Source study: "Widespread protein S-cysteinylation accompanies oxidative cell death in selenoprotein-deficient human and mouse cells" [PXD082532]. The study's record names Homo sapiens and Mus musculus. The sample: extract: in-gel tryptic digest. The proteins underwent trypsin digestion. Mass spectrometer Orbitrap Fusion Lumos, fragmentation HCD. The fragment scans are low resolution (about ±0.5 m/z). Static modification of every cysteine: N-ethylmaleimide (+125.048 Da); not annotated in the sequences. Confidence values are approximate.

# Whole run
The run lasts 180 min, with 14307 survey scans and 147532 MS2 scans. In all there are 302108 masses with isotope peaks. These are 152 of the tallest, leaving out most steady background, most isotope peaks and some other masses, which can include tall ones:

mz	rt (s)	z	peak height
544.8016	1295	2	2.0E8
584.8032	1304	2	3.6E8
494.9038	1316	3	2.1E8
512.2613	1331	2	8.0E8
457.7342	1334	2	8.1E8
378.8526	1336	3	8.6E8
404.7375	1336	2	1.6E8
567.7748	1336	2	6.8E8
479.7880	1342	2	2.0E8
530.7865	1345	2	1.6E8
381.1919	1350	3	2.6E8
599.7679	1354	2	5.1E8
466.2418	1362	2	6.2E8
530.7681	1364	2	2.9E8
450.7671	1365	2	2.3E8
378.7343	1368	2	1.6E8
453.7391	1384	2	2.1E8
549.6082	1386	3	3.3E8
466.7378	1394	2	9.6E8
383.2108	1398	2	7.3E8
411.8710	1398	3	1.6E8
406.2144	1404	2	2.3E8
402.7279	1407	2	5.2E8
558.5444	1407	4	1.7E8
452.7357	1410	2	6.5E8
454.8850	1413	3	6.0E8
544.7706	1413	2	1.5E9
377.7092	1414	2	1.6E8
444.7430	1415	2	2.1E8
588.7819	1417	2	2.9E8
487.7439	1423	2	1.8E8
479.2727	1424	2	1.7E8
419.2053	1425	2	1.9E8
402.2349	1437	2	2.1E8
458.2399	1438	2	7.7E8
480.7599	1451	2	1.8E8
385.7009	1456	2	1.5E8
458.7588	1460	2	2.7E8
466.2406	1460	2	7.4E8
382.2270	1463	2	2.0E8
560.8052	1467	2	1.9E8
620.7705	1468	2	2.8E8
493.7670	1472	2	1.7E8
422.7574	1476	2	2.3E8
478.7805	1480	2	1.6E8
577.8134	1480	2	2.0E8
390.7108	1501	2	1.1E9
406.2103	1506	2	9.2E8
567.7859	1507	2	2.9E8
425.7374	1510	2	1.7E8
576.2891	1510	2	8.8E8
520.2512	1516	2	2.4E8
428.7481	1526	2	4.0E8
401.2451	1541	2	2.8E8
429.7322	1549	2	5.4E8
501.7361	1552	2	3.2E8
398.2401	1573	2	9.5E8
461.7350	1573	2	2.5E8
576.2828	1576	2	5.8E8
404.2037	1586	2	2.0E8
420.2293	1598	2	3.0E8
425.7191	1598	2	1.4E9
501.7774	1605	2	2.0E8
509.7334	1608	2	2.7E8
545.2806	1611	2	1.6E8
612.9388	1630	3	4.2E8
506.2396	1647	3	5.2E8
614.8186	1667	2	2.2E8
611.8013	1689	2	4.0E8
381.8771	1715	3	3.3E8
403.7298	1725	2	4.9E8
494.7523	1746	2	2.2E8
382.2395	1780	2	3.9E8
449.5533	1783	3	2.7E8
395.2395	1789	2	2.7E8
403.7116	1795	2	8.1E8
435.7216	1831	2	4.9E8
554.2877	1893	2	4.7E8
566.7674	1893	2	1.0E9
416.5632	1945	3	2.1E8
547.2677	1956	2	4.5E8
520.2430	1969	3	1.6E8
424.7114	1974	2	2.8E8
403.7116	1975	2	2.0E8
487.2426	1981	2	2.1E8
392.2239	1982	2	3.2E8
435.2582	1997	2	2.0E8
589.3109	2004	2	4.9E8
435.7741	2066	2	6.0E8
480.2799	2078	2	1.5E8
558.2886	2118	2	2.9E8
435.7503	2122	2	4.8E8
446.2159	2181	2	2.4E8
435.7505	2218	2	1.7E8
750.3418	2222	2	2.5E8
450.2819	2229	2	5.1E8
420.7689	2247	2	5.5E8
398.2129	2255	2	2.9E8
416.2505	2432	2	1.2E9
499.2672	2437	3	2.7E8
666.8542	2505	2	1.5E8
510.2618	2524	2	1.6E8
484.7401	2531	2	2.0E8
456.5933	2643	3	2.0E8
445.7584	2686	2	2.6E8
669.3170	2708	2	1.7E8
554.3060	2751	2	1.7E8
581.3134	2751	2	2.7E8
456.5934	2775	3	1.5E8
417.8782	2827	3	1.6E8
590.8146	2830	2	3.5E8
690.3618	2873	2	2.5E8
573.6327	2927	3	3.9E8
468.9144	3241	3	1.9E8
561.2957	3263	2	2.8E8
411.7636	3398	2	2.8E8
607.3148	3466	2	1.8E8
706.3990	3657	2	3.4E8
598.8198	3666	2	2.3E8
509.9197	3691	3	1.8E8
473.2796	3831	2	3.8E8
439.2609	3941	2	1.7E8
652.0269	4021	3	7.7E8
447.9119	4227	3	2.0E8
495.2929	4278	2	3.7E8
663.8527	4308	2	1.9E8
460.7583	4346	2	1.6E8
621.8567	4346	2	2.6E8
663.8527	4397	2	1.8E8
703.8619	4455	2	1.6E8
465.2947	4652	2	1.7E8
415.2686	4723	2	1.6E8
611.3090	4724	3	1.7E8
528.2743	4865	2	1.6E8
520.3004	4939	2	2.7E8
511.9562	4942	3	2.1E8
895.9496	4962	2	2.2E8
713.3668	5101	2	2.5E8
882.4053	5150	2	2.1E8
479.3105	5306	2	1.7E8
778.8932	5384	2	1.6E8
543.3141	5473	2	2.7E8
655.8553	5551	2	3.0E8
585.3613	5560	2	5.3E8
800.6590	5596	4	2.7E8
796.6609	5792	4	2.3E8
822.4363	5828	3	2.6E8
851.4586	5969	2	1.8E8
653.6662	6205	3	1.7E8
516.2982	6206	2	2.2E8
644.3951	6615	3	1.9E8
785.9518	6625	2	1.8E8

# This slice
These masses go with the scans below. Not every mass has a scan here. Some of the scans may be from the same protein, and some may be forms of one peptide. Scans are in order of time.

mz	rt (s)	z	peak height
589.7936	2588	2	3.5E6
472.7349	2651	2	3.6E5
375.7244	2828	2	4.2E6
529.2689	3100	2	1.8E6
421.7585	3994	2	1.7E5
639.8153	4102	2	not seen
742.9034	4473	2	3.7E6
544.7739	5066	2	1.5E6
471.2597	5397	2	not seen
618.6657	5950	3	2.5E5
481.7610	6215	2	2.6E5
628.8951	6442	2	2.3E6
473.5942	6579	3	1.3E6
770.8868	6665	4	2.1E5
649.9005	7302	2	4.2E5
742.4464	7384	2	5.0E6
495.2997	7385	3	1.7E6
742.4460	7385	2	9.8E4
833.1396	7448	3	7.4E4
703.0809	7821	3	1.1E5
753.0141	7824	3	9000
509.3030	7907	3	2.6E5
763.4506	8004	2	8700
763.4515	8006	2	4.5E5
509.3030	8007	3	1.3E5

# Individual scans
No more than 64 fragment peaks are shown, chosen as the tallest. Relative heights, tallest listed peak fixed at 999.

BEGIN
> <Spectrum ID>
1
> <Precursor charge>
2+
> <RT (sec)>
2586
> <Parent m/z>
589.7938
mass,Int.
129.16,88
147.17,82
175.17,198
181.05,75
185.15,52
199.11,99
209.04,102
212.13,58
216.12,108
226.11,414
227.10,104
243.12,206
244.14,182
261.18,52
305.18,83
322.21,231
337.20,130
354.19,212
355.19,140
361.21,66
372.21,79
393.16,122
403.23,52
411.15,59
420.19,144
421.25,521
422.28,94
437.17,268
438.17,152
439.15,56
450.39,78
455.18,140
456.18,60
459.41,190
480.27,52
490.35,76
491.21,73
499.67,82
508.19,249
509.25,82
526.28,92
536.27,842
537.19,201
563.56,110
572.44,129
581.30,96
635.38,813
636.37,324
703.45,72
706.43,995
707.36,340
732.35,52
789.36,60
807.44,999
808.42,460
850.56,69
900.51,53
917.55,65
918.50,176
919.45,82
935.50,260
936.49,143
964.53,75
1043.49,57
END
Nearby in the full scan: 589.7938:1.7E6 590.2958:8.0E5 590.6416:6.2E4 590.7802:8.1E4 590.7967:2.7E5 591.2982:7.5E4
Proposed peptide: ENQTAVDVFR
Chance of being right: 99%
Not ruled out: none close
Source protein: GTP-binding protein Rheb (RHEB, Q15382, Homo sapiens)
Peak assignments: 175.17 y1, 216.12 a2, 226.11 b2-H2O, 244.14 b2, 305.18 y2-NH3, 322.21 y2, 354.19 b3-H2O, 372.21 b3, 403.23 y3-H2O, 421.25 y3, 422.28 y3 iso1, 455.18 b4-H2O, 459.41 y8-H2O++, 526.28 b5-H2O, 536.27 y4, 537.19 y4 iso1, 635.38 y5, 636.37 y5 iso1, 706.43 y6, 707.36 y6 iso1, 789.36 y7-H2O, 807.44 y7, 808.42 y7 iso1, 917.55 y8-H2O, 918.50 y8-NH3, 919.45 y8-NH3 iso1, 935.50 y8, 936.49 y8 iso1

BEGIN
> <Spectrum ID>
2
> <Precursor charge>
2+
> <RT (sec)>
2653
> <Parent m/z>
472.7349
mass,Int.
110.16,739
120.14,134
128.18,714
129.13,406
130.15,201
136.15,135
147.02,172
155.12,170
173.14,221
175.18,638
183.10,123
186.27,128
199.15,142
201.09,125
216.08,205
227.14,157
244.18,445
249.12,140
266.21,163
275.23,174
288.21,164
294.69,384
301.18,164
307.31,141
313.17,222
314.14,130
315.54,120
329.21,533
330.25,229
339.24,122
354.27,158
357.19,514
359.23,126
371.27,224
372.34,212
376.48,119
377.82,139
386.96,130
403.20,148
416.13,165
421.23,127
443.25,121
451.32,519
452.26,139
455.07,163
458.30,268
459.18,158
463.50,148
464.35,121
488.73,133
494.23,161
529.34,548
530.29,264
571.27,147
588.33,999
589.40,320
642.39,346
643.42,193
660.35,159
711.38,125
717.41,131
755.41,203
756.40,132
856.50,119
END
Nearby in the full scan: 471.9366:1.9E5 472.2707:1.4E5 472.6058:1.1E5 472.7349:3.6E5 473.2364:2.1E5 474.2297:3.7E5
Proposed peptide: KDLHM[Oxidation]ER
Chance of being right: 90%
Not ruled out: none close
Source protein: GTP-binding protein Rheb (RHEB, Q15382, Homo sapiens)
Peak assignments: 110.16 immonium H, 175.18 y1, 227.14 b2-NH3, 244.18 b2, 294.69 y4++, 329.21 a3, 339.24 b3-H2O, 357.19 b3, 451.32 y3, 452.26 y3 iso1, 494.23 b4, 571.27 y4-NH3, 588.33 y4, 589.40 y4 iso1

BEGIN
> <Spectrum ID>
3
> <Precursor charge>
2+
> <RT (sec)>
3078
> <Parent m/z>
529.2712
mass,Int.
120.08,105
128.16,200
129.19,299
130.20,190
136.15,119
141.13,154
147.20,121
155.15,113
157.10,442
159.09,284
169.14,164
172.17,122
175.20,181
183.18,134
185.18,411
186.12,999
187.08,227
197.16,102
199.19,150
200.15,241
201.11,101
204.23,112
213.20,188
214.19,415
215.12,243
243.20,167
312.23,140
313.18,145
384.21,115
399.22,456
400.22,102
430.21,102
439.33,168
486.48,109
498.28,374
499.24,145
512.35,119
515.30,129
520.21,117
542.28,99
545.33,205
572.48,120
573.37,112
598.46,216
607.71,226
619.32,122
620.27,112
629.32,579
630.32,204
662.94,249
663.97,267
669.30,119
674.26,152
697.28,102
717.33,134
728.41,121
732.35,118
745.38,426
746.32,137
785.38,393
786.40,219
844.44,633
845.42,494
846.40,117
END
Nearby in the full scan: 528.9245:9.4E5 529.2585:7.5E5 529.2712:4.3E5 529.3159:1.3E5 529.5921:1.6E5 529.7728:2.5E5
Proposed peptide: NVVAECLGK
Chance of being right: 99%
Not ruled out: none close
Source protein: Cullin-associated NEDD8-dissociated protein 1 (CAND1, Q86VP6, Homo sapiens)
Peak assignments: 129.19 y1-H2O, 147.20 y1, 186.12 a2, 197.16 b2-NH3, 204.23 y2, 214.19 b2, 313.18 b3, 384.21 b4, 520.21 prec-H2O++, 545.33 y4, 674.26 y5, 745.38 y6, 746.32 y6 iso1, 844.44 y7

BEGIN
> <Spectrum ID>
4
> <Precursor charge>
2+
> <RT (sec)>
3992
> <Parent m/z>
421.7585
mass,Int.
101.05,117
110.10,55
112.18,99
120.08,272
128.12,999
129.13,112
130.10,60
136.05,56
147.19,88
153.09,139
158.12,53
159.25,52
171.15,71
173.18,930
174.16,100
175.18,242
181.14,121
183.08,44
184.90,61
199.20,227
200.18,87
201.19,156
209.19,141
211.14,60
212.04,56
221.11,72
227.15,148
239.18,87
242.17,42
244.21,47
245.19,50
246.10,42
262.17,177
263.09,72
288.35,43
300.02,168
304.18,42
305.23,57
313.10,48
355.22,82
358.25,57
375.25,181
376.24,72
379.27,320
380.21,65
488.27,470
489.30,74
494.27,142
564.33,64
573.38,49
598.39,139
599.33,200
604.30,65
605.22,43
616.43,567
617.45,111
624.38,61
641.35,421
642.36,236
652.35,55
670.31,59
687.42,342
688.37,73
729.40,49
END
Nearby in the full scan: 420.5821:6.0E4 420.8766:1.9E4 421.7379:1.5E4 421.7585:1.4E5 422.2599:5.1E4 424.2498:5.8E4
Proposed peptide: LIQIAER
Chance of being right: 95%
Not ruled out: none close
Source protein: Dynein regulatory complex protein 11 (IQCA1, Q86XH1, Homo sapiens)
Peak assignments: 158.12 y1-NH3, 175.18 y1, 199.20 a2, 209.19 b2-H2O, 227.15 b2, 304.18 y2, 355.22 b3, 358.25 y3-NH3, 375.25 y3, 488.27 y4, 489.30 y4 iso1, 598.39 y5-H2O, 599.33 y5-NH3, 616.43 y5, 617.45 y5 iso1, 729.40 y6

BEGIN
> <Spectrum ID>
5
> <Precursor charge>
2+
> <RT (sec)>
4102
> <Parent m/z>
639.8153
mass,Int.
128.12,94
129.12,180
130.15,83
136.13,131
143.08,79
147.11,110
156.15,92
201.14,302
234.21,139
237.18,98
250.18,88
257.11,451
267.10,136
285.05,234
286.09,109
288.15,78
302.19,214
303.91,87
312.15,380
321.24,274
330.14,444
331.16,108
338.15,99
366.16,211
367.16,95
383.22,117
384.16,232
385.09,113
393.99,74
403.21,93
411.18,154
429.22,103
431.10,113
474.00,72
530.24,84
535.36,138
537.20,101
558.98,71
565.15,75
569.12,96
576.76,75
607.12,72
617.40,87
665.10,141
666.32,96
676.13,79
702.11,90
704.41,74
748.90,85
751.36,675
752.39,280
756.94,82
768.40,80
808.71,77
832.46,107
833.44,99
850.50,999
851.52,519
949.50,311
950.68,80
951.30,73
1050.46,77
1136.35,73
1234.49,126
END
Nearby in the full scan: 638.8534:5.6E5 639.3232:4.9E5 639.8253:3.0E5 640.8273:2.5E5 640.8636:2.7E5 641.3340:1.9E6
Proposed peptide: CTVVSETISSK
Chance of being right: 99%
Not ruled out: none close
Source protein: Protein SPT2 homolog (SPTY2D1, Q68D10, Homo sapiens)
Peak assignments: 129.12 y1-H2O, 147.11 y1, 201.14 a1, 234.21 y2, 302.19 a2, 312.15 b2-H2O, 321.24 y3, 330.14 b2, 411.18 b3-H2O, 429.22 b3, 535.36 y5, 751.36 y7, 752.39 y7 iso1, 832.46 y8-H2O, 850.50 y8, 851.52 y8 iso1, 949.50 y9, 950.68 y9 iso1, 1050.46 y10

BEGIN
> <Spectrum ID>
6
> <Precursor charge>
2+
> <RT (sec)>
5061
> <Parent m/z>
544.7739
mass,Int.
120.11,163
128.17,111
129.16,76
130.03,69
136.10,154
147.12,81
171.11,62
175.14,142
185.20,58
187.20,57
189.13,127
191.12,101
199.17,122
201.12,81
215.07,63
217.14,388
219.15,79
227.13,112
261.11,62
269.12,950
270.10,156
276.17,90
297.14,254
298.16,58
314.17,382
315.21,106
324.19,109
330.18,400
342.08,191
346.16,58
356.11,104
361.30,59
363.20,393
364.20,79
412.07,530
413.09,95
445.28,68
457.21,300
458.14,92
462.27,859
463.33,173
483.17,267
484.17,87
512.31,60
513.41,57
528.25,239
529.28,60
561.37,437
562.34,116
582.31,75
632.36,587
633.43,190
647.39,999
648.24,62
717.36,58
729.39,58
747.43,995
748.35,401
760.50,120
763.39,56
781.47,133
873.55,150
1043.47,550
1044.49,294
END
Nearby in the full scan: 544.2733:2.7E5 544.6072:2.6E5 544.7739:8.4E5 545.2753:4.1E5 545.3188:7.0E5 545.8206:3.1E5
Proposed peptide: CLDAVVSTR
Chance of being right: 99%
Not ruled out: none close
Source protein: Cullin-associated NEDD8-dissociated protein 1 (CAND1, Q86VP6, Homo sapiens)
Peak assignments: 175.14 y1, 201.12 a1, 276.17 y2, 314.17 a2, 324.19 b2-H2O, 342.08 b2, 346.16 y3-NH3, 363.20 y3, 364.20 y3 iso1, 445.28 y4-NH3, 457.21 b3, 458.14 b3 iso1, 462.27 y4, 463.33 y4 iso1, 528.25 b4, 529.28 b4 iso1, 561.37 y5, 562.34 y5 iso1, 632.36 y6, 633.43 y6 iso1, 729.39 y7-H2O, 747.43 y7, 748.35 y7 iso1

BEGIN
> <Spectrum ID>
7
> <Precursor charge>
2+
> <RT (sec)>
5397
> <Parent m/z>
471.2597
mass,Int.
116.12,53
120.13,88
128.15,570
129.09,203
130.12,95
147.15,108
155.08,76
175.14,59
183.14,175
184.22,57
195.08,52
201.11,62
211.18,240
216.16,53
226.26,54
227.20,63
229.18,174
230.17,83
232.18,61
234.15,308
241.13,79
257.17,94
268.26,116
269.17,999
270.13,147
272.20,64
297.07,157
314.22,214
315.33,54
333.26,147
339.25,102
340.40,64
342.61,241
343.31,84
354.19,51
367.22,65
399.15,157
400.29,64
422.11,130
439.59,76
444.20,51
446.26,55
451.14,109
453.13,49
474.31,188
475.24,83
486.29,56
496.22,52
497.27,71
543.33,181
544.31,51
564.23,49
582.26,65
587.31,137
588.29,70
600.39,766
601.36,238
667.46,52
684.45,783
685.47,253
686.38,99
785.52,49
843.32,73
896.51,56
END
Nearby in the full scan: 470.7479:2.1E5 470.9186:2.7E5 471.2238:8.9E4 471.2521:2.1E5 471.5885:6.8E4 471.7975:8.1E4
Proposed peptide: CLGPLVSK
Chance of being right: 99%
Not ruled out: none close
Source protein: Cullin-associated NEDD8-dissociated protein 1 (CAND1, Q86VP6, Homo sapiens)
Peak assignments: 147.15 y1, 201.11 a1, 216.16 y2-H2O, 234.15 y2, 272.20 y5++, 314.22 a2, 333.26 y3, 399.15 b3, 446.26 y4, 496.22 b4, 543.33 y5, 544.31 y5 iso1, 600.39 y6, 601.36 y6 iso1

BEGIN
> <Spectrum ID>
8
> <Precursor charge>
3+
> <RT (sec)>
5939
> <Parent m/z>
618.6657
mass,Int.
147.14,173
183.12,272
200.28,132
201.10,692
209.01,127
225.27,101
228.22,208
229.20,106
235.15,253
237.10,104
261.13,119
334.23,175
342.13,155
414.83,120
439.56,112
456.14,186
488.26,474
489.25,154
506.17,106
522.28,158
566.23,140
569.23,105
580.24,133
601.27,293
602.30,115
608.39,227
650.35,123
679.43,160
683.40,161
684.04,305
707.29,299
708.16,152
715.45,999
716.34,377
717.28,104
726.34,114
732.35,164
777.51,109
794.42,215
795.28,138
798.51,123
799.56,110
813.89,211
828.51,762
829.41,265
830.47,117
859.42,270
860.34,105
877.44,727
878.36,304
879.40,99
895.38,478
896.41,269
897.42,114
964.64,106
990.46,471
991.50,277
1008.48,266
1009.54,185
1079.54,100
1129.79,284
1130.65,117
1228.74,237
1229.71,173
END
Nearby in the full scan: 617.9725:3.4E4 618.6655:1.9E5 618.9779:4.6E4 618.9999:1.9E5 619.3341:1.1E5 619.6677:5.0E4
Proposed peptide: EVYPHVSTIINICLK
Chance of being right: 99%
Not ruled out: none close
Source protein: Cullin-associated NEDD8-dissociated protein 1 (CAND1, Q86VP6, Homo sapiens)
Peak assignments: 147.14 y1, 201.10 a2, 414.83 y6++, 488.26 y3, 601.27 y4, 602.30 y4 iso1, 608.39 b5-H2O, 683.40 y11++, 684.04 b12++, 715.45 y5, 716.34 y5 iso1, 794.42 b7-H2O, 795.28 b7-H2O iso1, 828.51 y6, 829.41 y6 iso1, 1129.79 y9, 1130.65 y9 iso1, 1228.74 y10, 1229.71 y10 iso1

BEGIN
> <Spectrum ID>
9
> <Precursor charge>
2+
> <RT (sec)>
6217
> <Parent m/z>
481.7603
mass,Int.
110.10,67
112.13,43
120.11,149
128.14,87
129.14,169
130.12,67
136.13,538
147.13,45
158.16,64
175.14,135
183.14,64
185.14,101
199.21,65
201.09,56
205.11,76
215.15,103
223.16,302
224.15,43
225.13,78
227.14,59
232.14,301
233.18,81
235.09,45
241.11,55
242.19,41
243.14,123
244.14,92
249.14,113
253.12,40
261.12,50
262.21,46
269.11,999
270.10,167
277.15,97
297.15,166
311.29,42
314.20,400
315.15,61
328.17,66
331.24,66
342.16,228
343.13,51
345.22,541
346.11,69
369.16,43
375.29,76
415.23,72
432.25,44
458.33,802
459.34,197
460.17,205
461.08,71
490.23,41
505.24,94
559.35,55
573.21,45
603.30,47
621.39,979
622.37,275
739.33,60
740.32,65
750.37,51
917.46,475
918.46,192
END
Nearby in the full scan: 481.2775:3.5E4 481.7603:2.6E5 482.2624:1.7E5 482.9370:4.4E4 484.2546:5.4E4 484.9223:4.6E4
Proposed peptide: CLYLIGR
Chance of being right: 95%
Not ruled out: none close
Source protein: Unconventional myosin-Ie (MYO1E, Q12965, Homo sapiens)
Peak assignments: 136.13 immonium Y, 158.16 y1-NH3, 175.14 y1, 201.09 a1, 215.15 y2-NH3, 232.14 y2, 311.29 y5++, 314.20 a2, 328.17 y3-NH3, 342.16 b2, 345.22 y3, 458.33 y4, 459.34 y4 iso1, 505.24 b3, 621.39 y5, 622.37 y5 iso1

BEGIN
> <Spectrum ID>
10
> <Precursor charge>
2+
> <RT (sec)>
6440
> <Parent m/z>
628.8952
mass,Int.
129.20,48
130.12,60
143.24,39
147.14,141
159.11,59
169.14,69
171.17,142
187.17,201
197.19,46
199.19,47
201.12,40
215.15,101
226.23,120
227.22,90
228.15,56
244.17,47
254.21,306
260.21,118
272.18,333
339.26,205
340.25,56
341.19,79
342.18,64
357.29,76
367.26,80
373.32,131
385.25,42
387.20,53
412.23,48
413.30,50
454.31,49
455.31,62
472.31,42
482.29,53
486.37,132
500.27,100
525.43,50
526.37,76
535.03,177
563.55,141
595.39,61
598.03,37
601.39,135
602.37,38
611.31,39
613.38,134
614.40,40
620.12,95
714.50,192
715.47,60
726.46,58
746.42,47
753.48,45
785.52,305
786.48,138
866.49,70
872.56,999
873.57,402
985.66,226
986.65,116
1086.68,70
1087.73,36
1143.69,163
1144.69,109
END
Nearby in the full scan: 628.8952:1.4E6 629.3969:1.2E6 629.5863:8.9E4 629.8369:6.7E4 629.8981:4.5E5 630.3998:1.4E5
Proposed peptide: LGTLSALDILIK
Chance of being right: 99%
Not ruled out: none close
Source protein: Cullin-associated NEDD8-dissociated protein 1 (CAND1, Q86VP6, Homo sapiens)
Peak assignments: 129.20 y1-H2O, 130.12 y1-NH3, 143.24 a2, 147.14 y1, 171.17 b2, 244.17 a3, 254.21 b3-H2O, 260.21 y2, 272.18 b3, 357.29 a4, 367.26 b4-H2O, 373.32 y3, 385.25 b4, 454.31 b5-H2O, 455.31 b5-NH3, 472.31 b5, 486.37 y4, 525.43 b6-H2O, 535.03 y10-H2O++, 563.55 y11-H2O++, 601.39 y5, 602.37 y5 iso1, 620.12 prec-H2O++, 714.50 y6, 715.47 y6 iso1, 753.48 b8-H2O, 785.52 y7, 786.48 y7 iso1, 866.49 b9-H2O, 872.56 y8, 873.57 y8 iso1, 985.66 y9, 986.65 y9 iso1, 1086.68 y10, 1087.73 y10 iso1, 1143.69 y11, 1144.69 y11 iso1

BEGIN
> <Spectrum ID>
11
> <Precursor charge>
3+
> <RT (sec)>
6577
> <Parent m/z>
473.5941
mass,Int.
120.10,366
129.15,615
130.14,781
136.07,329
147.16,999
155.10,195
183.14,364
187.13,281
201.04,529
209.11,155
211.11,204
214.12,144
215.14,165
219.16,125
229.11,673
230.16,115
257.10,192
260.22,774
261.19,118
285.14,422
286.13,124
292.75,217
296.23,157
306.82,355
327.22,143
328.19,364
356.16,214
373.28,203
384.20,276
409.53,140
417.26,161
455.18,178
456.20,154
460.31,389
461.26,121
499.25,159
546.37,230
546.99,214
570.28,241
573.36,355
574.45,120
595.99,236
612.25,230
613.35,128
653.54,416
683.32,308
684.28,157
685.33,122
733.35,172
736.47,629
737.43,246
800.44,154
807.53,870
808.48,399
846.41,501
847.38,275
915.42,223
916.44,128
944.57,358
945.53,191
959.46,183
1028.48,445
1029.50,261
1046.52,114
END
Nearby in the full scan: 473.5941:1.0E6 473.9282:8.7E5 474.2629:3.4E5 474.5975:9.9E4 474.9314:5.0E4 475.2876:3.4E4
Proposed peptide: [Acetyl]-ADVFHAYLSLLK
Chance of being right: 85%
Not ruled out: none close
Source protein: Cullin-associated NEDD8-dissociated protein 1 (CAND1, Q86VP6, Homo sapiens)
Peak assignments: 120.10 immonium F, 129.15 y1-H2O, 136.07 immonium Y, 147.16 y1, 187.13 y3++, 201.04 a2, 211.11 b2-H2O, 229.11 b2, 260.22 y2, 306.82 b5++, 328.19 b3, 373.28 y3, 460.31 y4, 461.26 y4 iso1, 546.37 y9++, 573.36 y5, 574.45 y5 iso1, 595.99 y10++, 612.25 b5, 653.54 y11++, 683.32 b6, 684.28 b6 iso1, 736.47 y6, 737.43 y6 iso1, 807.53 y7, 808.48 y7 iso1, 846.41 b7, 847.38 b7 iso1, 944.57 y8, 945.53 y8 iso1, 959.46 b8, 1046.52 b9

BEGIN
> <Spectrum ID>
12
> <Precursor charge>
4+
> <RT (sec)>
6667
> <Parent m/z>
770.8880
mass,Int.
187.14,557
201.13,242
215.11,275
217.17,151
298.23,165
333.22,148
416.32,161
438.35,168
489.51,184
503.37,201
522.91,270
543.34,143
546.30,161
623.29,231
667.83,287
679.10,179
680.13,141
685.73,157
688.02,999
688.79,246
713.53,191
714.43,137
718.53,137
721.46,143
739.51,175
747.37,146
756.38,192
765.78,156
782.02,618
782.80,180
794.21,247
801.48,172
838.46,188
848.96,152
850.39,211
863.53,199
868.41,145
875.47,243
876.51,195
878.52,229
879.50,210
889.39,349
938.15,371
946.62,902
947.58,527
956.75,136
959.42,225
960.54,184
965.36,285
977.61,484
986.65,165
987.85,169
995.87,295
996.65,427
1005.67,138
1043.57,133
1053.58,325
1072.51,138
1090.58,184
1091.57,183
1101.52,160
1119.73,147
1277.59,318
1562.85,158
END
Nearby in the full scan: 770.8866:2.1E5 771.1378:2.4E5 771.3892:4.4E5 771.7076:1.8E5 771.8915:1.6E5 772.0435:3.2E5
Proposed peptide: VKEYQVETIVDTLCTNMLSDKEQLR
Chance of being right: 99%
Not ruled out: none close
Source protein: Cullin-associated NEDD8-dissociated protein 1 (CAND1, Q86VP6, Homo sapiens)
Peak assignments: 416.32 y3, 438.35 y7++, 489.51 b8++, 667.83 y11++, 747.37 b6, 782.02 y12++, 838.46 y13++, 875.47 y7, 889.39 y14++ or b22+++, 946.62 y15++, 959.42 b8-H2O, 977.61 b8, 995.87 y16++, 1043.57 y17-H2O++, 1072.51 b9-H2O, 1090.58 b9, 1101.52 y9-H2O, 1119.73 y9, 1562.85 y12

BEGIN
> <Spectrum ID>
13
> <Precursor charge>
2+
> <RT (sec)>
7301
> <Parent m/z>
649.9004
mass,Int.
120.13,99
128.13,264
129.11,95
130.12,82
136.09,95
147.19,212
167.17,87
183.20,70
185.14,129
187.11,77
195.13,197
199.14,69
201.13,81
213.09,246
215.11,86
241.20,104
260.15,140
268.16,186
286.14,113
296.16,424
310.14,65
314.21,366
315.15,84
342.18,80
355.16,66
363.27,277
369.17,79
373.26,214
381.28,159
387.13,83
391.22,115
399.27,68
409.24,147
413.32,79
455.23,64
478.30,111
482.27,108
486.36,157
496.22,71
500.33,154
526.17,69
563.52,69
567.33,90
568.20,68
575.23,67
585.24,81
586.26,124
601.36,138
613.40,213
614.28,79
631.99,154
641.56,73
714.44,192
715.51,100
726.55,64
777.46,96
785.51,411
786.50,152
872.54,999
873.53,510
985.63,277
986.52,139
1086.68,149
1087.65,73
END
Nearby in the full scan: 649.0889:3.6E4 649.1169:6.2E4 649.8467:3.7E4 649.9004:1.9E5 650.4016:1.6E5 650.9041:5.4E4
Relative to scan 10, this peptide measures about 42.01 Da heavier. Recurring here: that scan's y3, y4, y5, y6, y7, y8, y9 and y10. Shifted by that mass: that scan's b2 to 213.09, b3 to 314.21.
Proposed peptide: [Acetyl]-LGTLSALDILIK
Chance of being right: 85%
Not ruled out: none close
Source protein: Cullin-associated NEDD8-dissociated protein 1 (CAND1, Q86VP6, Homo sapiens)
Peak assignments: 128.13 a1, 147.19 y1, 185.14 a2, 195.13 b2-H2O, 213.09 b2, 260.15 y2, 286.14 a3, 296.16 b3-H2O, 314.21 b3, 373.26 y3, 399.27 a4, 409.24 b4-H2O, 486.36 y4, 496.22 b5-H2O, 563.52 y11-H2O++, 567.33 b6-H2O, 585.24 b6, 601.36 y5, 714.44 y6, 715.51 y6 iso1, 785.51 y7, 786.50 y7 iso1, 872.54 y8, 873.53 y8 iso1, 985.63 y9, 986.52 y9 iso1, 1086.68 y10, 1087.65 y10 iso1

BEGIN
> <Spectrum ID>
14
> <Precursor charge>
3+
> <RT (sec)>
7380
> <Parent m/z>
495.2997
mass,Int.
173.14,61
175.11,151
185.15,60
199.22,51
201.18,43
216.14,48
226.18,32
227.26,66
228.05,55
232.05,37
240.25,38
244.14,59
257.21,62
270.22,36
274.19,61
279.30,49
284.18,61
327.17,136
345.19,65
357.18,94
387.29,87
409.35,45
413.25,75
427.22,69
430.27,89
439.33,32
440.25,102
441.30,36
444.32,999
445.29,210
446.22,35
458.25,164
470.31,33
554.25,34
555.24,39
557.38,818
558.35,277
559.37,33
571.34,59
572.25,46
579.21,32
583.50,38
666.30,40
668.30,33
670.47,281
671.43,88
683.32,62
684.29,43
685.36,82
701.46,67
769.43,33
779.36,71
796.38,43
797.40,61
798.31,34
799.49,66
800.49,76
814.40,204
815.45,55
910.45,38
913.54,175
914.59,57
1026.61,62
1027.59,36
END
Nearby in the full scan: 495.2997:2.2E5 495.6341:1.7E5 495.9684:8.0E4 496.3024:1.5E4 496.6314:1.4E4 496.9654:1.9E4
Proposed peptide: ISGSILNELIGLVR
Chance of being right: 99%
Not ruled out: none close
Source protein: Cullin-associated NEDD8-dissociated protein 1 (CAND1, Q86VP6, Homo sapiens)
Peak assignments: 175.11 y1, 201.18 b2, 274.19 y2, 327.17 b4-H2O, 345.19 b4, 387.29 y3, 427.22 y4-NH3, 430.27 a5, 440.25 b5-H2O, 441.30 b5-H2O iso1, 444.32 y4, 445.29 y4 iso1, 458.25 b5, 557.38 y5, 558.35 y5 iso1, 571.34 b6, 670.47 y6, 671.43 y6 iso1, 685.36 b7, 796.38 b8-H2O, 797.40 b8-NH3, 798.31 b8-NH3 iso1, 799.49 y7, 814.40 b8, 815.45 b8 iso1, 913.54 y8, 914.59 y8 iso1, 1026.61 y9, 1027.59 y9 iso1

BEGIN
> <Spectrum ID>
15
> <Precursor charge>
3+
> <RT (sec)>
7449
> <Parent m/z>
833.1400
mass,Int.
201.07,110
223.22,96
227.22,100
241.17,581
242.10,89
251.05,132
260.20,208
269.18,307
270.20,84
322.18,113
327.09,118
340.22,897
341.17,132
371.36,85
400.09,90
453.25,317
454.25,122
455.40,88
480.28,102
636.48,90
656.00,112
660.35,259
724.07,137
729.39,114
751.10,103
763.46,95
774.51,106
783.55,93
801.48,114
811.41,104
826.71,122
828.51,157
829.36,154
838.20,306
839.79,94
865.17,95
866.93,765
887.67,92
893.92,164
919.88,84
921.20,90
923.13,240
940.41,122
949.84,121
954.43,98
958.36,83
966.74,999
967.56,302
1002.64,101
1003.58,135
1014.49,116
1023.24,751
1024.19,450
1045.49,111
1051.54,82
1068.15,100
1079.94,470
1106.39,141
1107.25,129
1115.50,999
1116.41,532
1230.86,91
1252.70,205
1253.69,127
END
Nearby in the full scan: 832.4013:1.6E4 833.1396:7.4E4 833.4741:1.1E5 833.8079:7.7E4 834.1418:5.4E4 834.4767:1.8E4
Proposed peptide: [Acetyl]-LLALLSLGEVGHHIDLSGQLELK
Chance of being right: 75%
Not ruled out: none close
Source protein: Cullin-associated NEDD8-dissociated protein 1 (CAND1, Q86VP6, Homo sapiens), if the peptide is right
Peak assignments: 241.17 a2, 260.20 y2, 269.18 b2, 322.18 b3-H2O, 340.22 b3, 453.25 b4, 454.25 b4 iso1, 724.07 y13++, 774.51 y7, 838.20 y15++, 866.93 y16++, 923.13 y17++, 966.74 y18++, 1002.64 y9, 1023.24 y19++, 1051.54 b10, 1079.94 y20++, 1115.50 y10 or y21++, 1252.70 y11, 1253.69 y11 iso1

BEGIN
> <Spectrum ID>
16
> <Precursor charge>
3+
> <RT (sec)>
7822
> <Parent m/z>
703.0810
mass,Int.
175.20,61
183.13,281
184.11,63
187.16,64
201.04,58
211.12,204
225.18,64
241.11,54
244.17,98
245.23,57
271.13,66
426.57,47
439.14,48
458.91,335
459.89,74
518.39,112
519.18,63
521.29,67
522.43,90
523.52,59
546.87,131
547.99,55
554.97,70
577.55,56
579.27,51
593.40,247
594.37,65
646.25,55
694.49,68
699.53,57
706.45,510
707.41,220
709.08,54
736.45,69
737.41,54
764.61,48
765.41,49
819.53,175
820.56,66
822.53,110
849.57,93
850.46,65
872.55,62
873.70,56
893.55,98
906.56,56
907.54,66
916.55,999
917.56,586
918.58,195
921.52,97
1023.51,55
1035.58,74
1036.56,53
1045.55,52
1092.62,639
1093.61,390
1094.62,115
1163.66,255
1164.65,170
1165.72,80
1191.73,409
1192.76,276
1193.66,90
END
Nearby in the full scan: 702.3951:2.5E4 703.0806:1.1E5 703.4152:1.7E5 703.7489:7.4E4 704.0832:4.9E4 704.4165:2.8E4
Proposed peptide: [Acetyl]-IDLRPVLGEGVPILASFLR
Chance of being right: 60%
Not ruled out: none close
Source protein: Cullin-associated NEDD8-dissociated protein 1 (CAND1, Q86VP6, Homo sapiens), if the peptide is right
Peak assignments: 175.20 y1, 271.13 b2, 458.91 y8++, 518.39 b9++, 522.43 y4, 546.87 b10++, 593.40 y5, 594.37 y5 iso1, 706.45 y6, 707.41 y6 iso1, 736.45 b6, 819.53 y7, 820.56 y7 iso1, 849.57 b7, 850.46 b7 iso1, 906.56 b8, 916.55 y8, 917.56 y8 iso1, 1035.58 b9, 1036.56 b9 iso1, 1092.62 b10, 1093.61 b10 iso1, 1163.66 a11, 1191.73 b11, 1192.76 b11 iso1

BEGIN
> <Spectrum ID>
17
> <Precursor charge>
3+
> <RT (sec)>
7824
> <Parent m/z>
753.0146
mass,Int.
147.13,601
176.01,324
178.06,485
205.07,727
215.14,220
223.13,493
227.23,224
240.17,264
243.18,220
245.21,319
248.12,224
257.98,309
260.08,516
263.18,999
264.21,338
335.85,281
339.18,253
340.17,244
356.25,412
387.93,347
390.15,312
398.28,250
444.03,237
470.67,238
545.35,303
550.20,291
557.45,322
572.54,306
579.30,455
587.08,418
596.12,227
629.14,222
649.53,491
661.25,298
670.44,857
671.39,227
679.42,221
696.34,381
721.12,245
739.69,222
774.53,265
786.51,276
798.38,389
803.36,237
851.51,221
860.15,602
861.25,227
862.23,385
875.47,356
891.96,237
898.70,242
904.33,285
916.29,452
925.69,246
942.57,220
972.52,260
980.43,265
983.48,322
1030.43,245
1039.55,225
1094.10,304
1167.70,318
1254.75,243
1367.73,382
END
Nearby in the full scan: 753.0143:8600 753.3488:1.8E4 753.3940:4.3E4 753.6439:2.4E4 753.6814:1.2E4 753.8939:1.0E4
Proposed peptide: not identified

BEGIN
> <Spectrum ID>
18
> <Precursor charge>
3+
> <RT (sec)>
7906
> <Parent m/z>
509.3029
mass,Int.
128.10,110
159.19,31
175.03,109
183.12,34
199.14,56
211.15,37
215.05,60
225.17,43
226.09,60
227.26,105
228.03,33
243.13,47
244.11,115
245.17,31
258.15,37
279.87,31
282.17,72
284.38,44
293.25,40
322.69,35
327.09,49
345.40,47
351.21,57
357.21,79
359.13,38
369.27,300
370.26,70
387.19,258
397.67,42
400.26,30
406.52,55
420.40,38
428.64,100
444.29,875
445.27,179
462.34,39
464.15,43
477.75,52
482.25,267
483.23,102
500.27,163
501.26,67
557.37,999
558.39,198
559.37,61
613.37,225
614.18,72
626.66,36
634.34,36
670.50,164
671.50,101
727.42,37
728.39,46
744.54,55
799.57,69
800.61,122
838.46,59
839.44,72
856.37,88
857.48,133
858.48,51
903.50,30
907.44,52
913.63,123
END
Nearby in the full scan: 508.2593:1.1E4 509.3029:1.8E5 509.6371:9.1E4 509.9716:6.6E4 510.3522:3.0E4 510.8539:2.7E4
Relative to scan 14, this peptide measures about 42.01 Da heavier. Shared peaks include scan 14's y1, y4, y5, y6, y7 and y8. Moved by the same mass: that scan's b2 to 243.13, b5 to 500.27, b6 to 613.37, b7 to 727.42, b8 to 856.37.
Proposed peptide: [Acetyl]-ISGSILNELIGLVR
Chance of being right: 75%
Not ruled out: none close
Source protein: Cullin-associated NEDD8-dissociated protein 1 (CAND1, Q86VP6, Homo sapiens), if the peptide is right
Peak assignments: 128.10 a1, 175.03 y1, 225.17 b2-H2O, 243.13 b2, 282.17 b3-H2O, 369.27 y3-H2O, 387.19 b4 or y3, 400.26 y7++, 428.64 b8++, 444.29 y4, 445.27 y4 iso1, 482.25 b5-H2O, 483.23 b5-H2O iso1, 500.27 b5, 501.26 b5 iso1, 557.37 y5, 558.39 y5 iso1, 613.37 b6, 614.18 b6 iso1, 670.50 y6, 727.42 b7, 799.57 y7, 838.46 b8-H2O, 839.44 b8-NH3, 856.37 b8, 913.63 y8

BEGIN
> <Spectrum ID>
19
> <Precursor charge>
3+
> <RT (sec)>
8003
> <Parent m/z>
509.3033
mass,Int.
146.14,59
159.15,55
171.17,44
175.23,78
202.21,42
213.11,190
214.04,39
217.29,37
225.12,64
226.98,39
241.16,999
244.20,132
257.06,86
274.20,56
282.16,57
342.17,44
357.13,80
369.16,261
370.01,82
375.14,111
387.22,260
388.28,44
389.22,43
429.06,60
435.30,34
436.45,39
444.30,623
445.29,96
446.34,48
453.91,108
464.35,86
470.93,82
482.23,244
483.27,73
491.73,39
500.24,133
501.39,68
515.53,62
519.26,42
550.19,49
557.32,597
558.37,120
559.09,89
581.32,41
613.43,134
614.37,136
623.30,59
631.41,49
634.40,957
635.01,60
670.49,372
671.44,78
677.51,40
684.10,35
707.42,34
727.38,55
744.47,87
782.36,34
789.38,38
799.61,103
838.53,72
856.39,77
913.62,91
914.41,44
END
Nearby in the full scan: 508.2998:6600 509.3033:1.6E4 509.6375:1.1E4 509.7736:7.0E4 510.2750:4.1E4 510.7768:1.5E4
Compared with scan 14, the neutral mass is about 42.01 Da heavier. Shared peaks include that scan's y1, y2, y4, y5, y6, y7 and y8. Shifted by that mass: scan 14's b5 to 500.24, b6 to 613.43, b7 to 727.38, b8 to 856.39.
Proposed peptide: [Acetyl]-ISGSILNELIGLVR
Chance of being right: 85%
Not ruled out: none close
Source protein: Cullin-associated NEDD8-dissociated protein 1 (CAND1, Q86VP6, Homo sapiens)
Peak assignments: 175.23 y1, 225.12 b2-H2O, 274.20 y2, 282.16 b3-H2O, 369.16 b4-H2O, 370.01 b4-H2O iso1, 387.22 b4 or y3, 444.30 y4, 445.29 y4 iso1, 482.23 b5-H2O, 483.27 b5-H2O iso1, 500.24 b5, 557.32 y5, 558.37 y5 iso1, 613.43 b6, 614.37 y11++, 670.49 y6, 671.44 y6 iso1, 727.38 b7, 799.61 y7, 856.39 b8, 913.62 y8

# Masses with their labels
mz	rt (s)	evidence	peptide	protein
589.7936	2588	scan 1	ENQTAVDVFR	RHEB
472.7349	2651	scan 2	KDLHM[Oxidation]ER	RHEB
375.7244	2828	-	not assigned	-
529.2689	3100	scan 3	NVVAECLGK	CAND1
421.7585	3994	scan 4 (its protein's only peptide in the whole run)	LIQIAER	IQCA1 (rests on one peptide)
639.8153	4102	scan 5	CTVVSETISSK	SPTY2D1
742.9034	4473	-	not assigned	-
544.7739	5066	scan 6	CLDAVVSTR	CAND1
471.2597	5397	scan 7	CLGPLVSK	CAND1
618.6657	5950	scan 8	EVYPHVSTIINICLK	CAND1
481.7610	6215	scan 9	CLYLIGR	MYO1E
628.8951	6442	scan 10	LGTLSALDILIK	CAND1
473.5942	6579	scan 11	[Acetyl]-ADVFHAYLSLLK	CAND1
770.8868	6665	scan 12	VKEYQVETIVDTLCTNMLSDKEQLR	CAND1
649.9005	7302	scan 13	[Acetyl]-LGTLSALDILIK	CAND1
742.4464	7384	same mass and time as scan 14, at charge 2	ISGSILNELIGLVR	CAND1
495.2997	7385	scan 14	ISGSILNELIGLVR	CAND1
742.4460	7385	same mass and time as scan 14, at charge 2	ISGSILNELIGLVR	CAND1
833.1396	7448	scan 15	[Acetyl]-LLALLSLGEVGHHIDLSGQLELK (uncertain)	CAND1, if the peptide is right
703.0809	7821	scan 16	[Acetyl]-IDLRPVLGEGVPILASFLR (uncertain)	CAND1, if the peptide is right
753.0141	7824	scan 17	not assigned	-
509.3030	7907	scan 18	[Acetyl]-ISGSILNELIGLVR (uncertain)	CAND1, if the peptide is right
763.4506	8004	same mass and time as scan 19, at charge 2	[Acetyl]-ISGSILNELIGLVR	CAND1
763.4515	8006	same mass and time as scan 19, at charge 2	[Acetyl]-ISGSILNELIGLVR	CAND1
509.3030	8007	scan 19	[Acetyl]-ISGSILNELIGLVR	CAND1

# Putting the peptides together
- Scans 1 and 2: 2 peptides of GTP-binding protein Rheb (RHEB, Q15382, Homo sapiens). These scans cover residues 121-127 and 152-161 of its 184 residues.
- Scans 3, 6, 7, 8, 10, 11, 12, 13, 14 and 19: 8 peptides of Cullin-associated NEDD8-dissociated protein 1 (CAND1, Q86VP6, Homo sapiens). These scans cover residues 71-103, 289-303, 356-364, 392-403, 668-679, 730-743 and 949-957 of its 1230 residues. Scans 15, 16 and 18 may belong here too.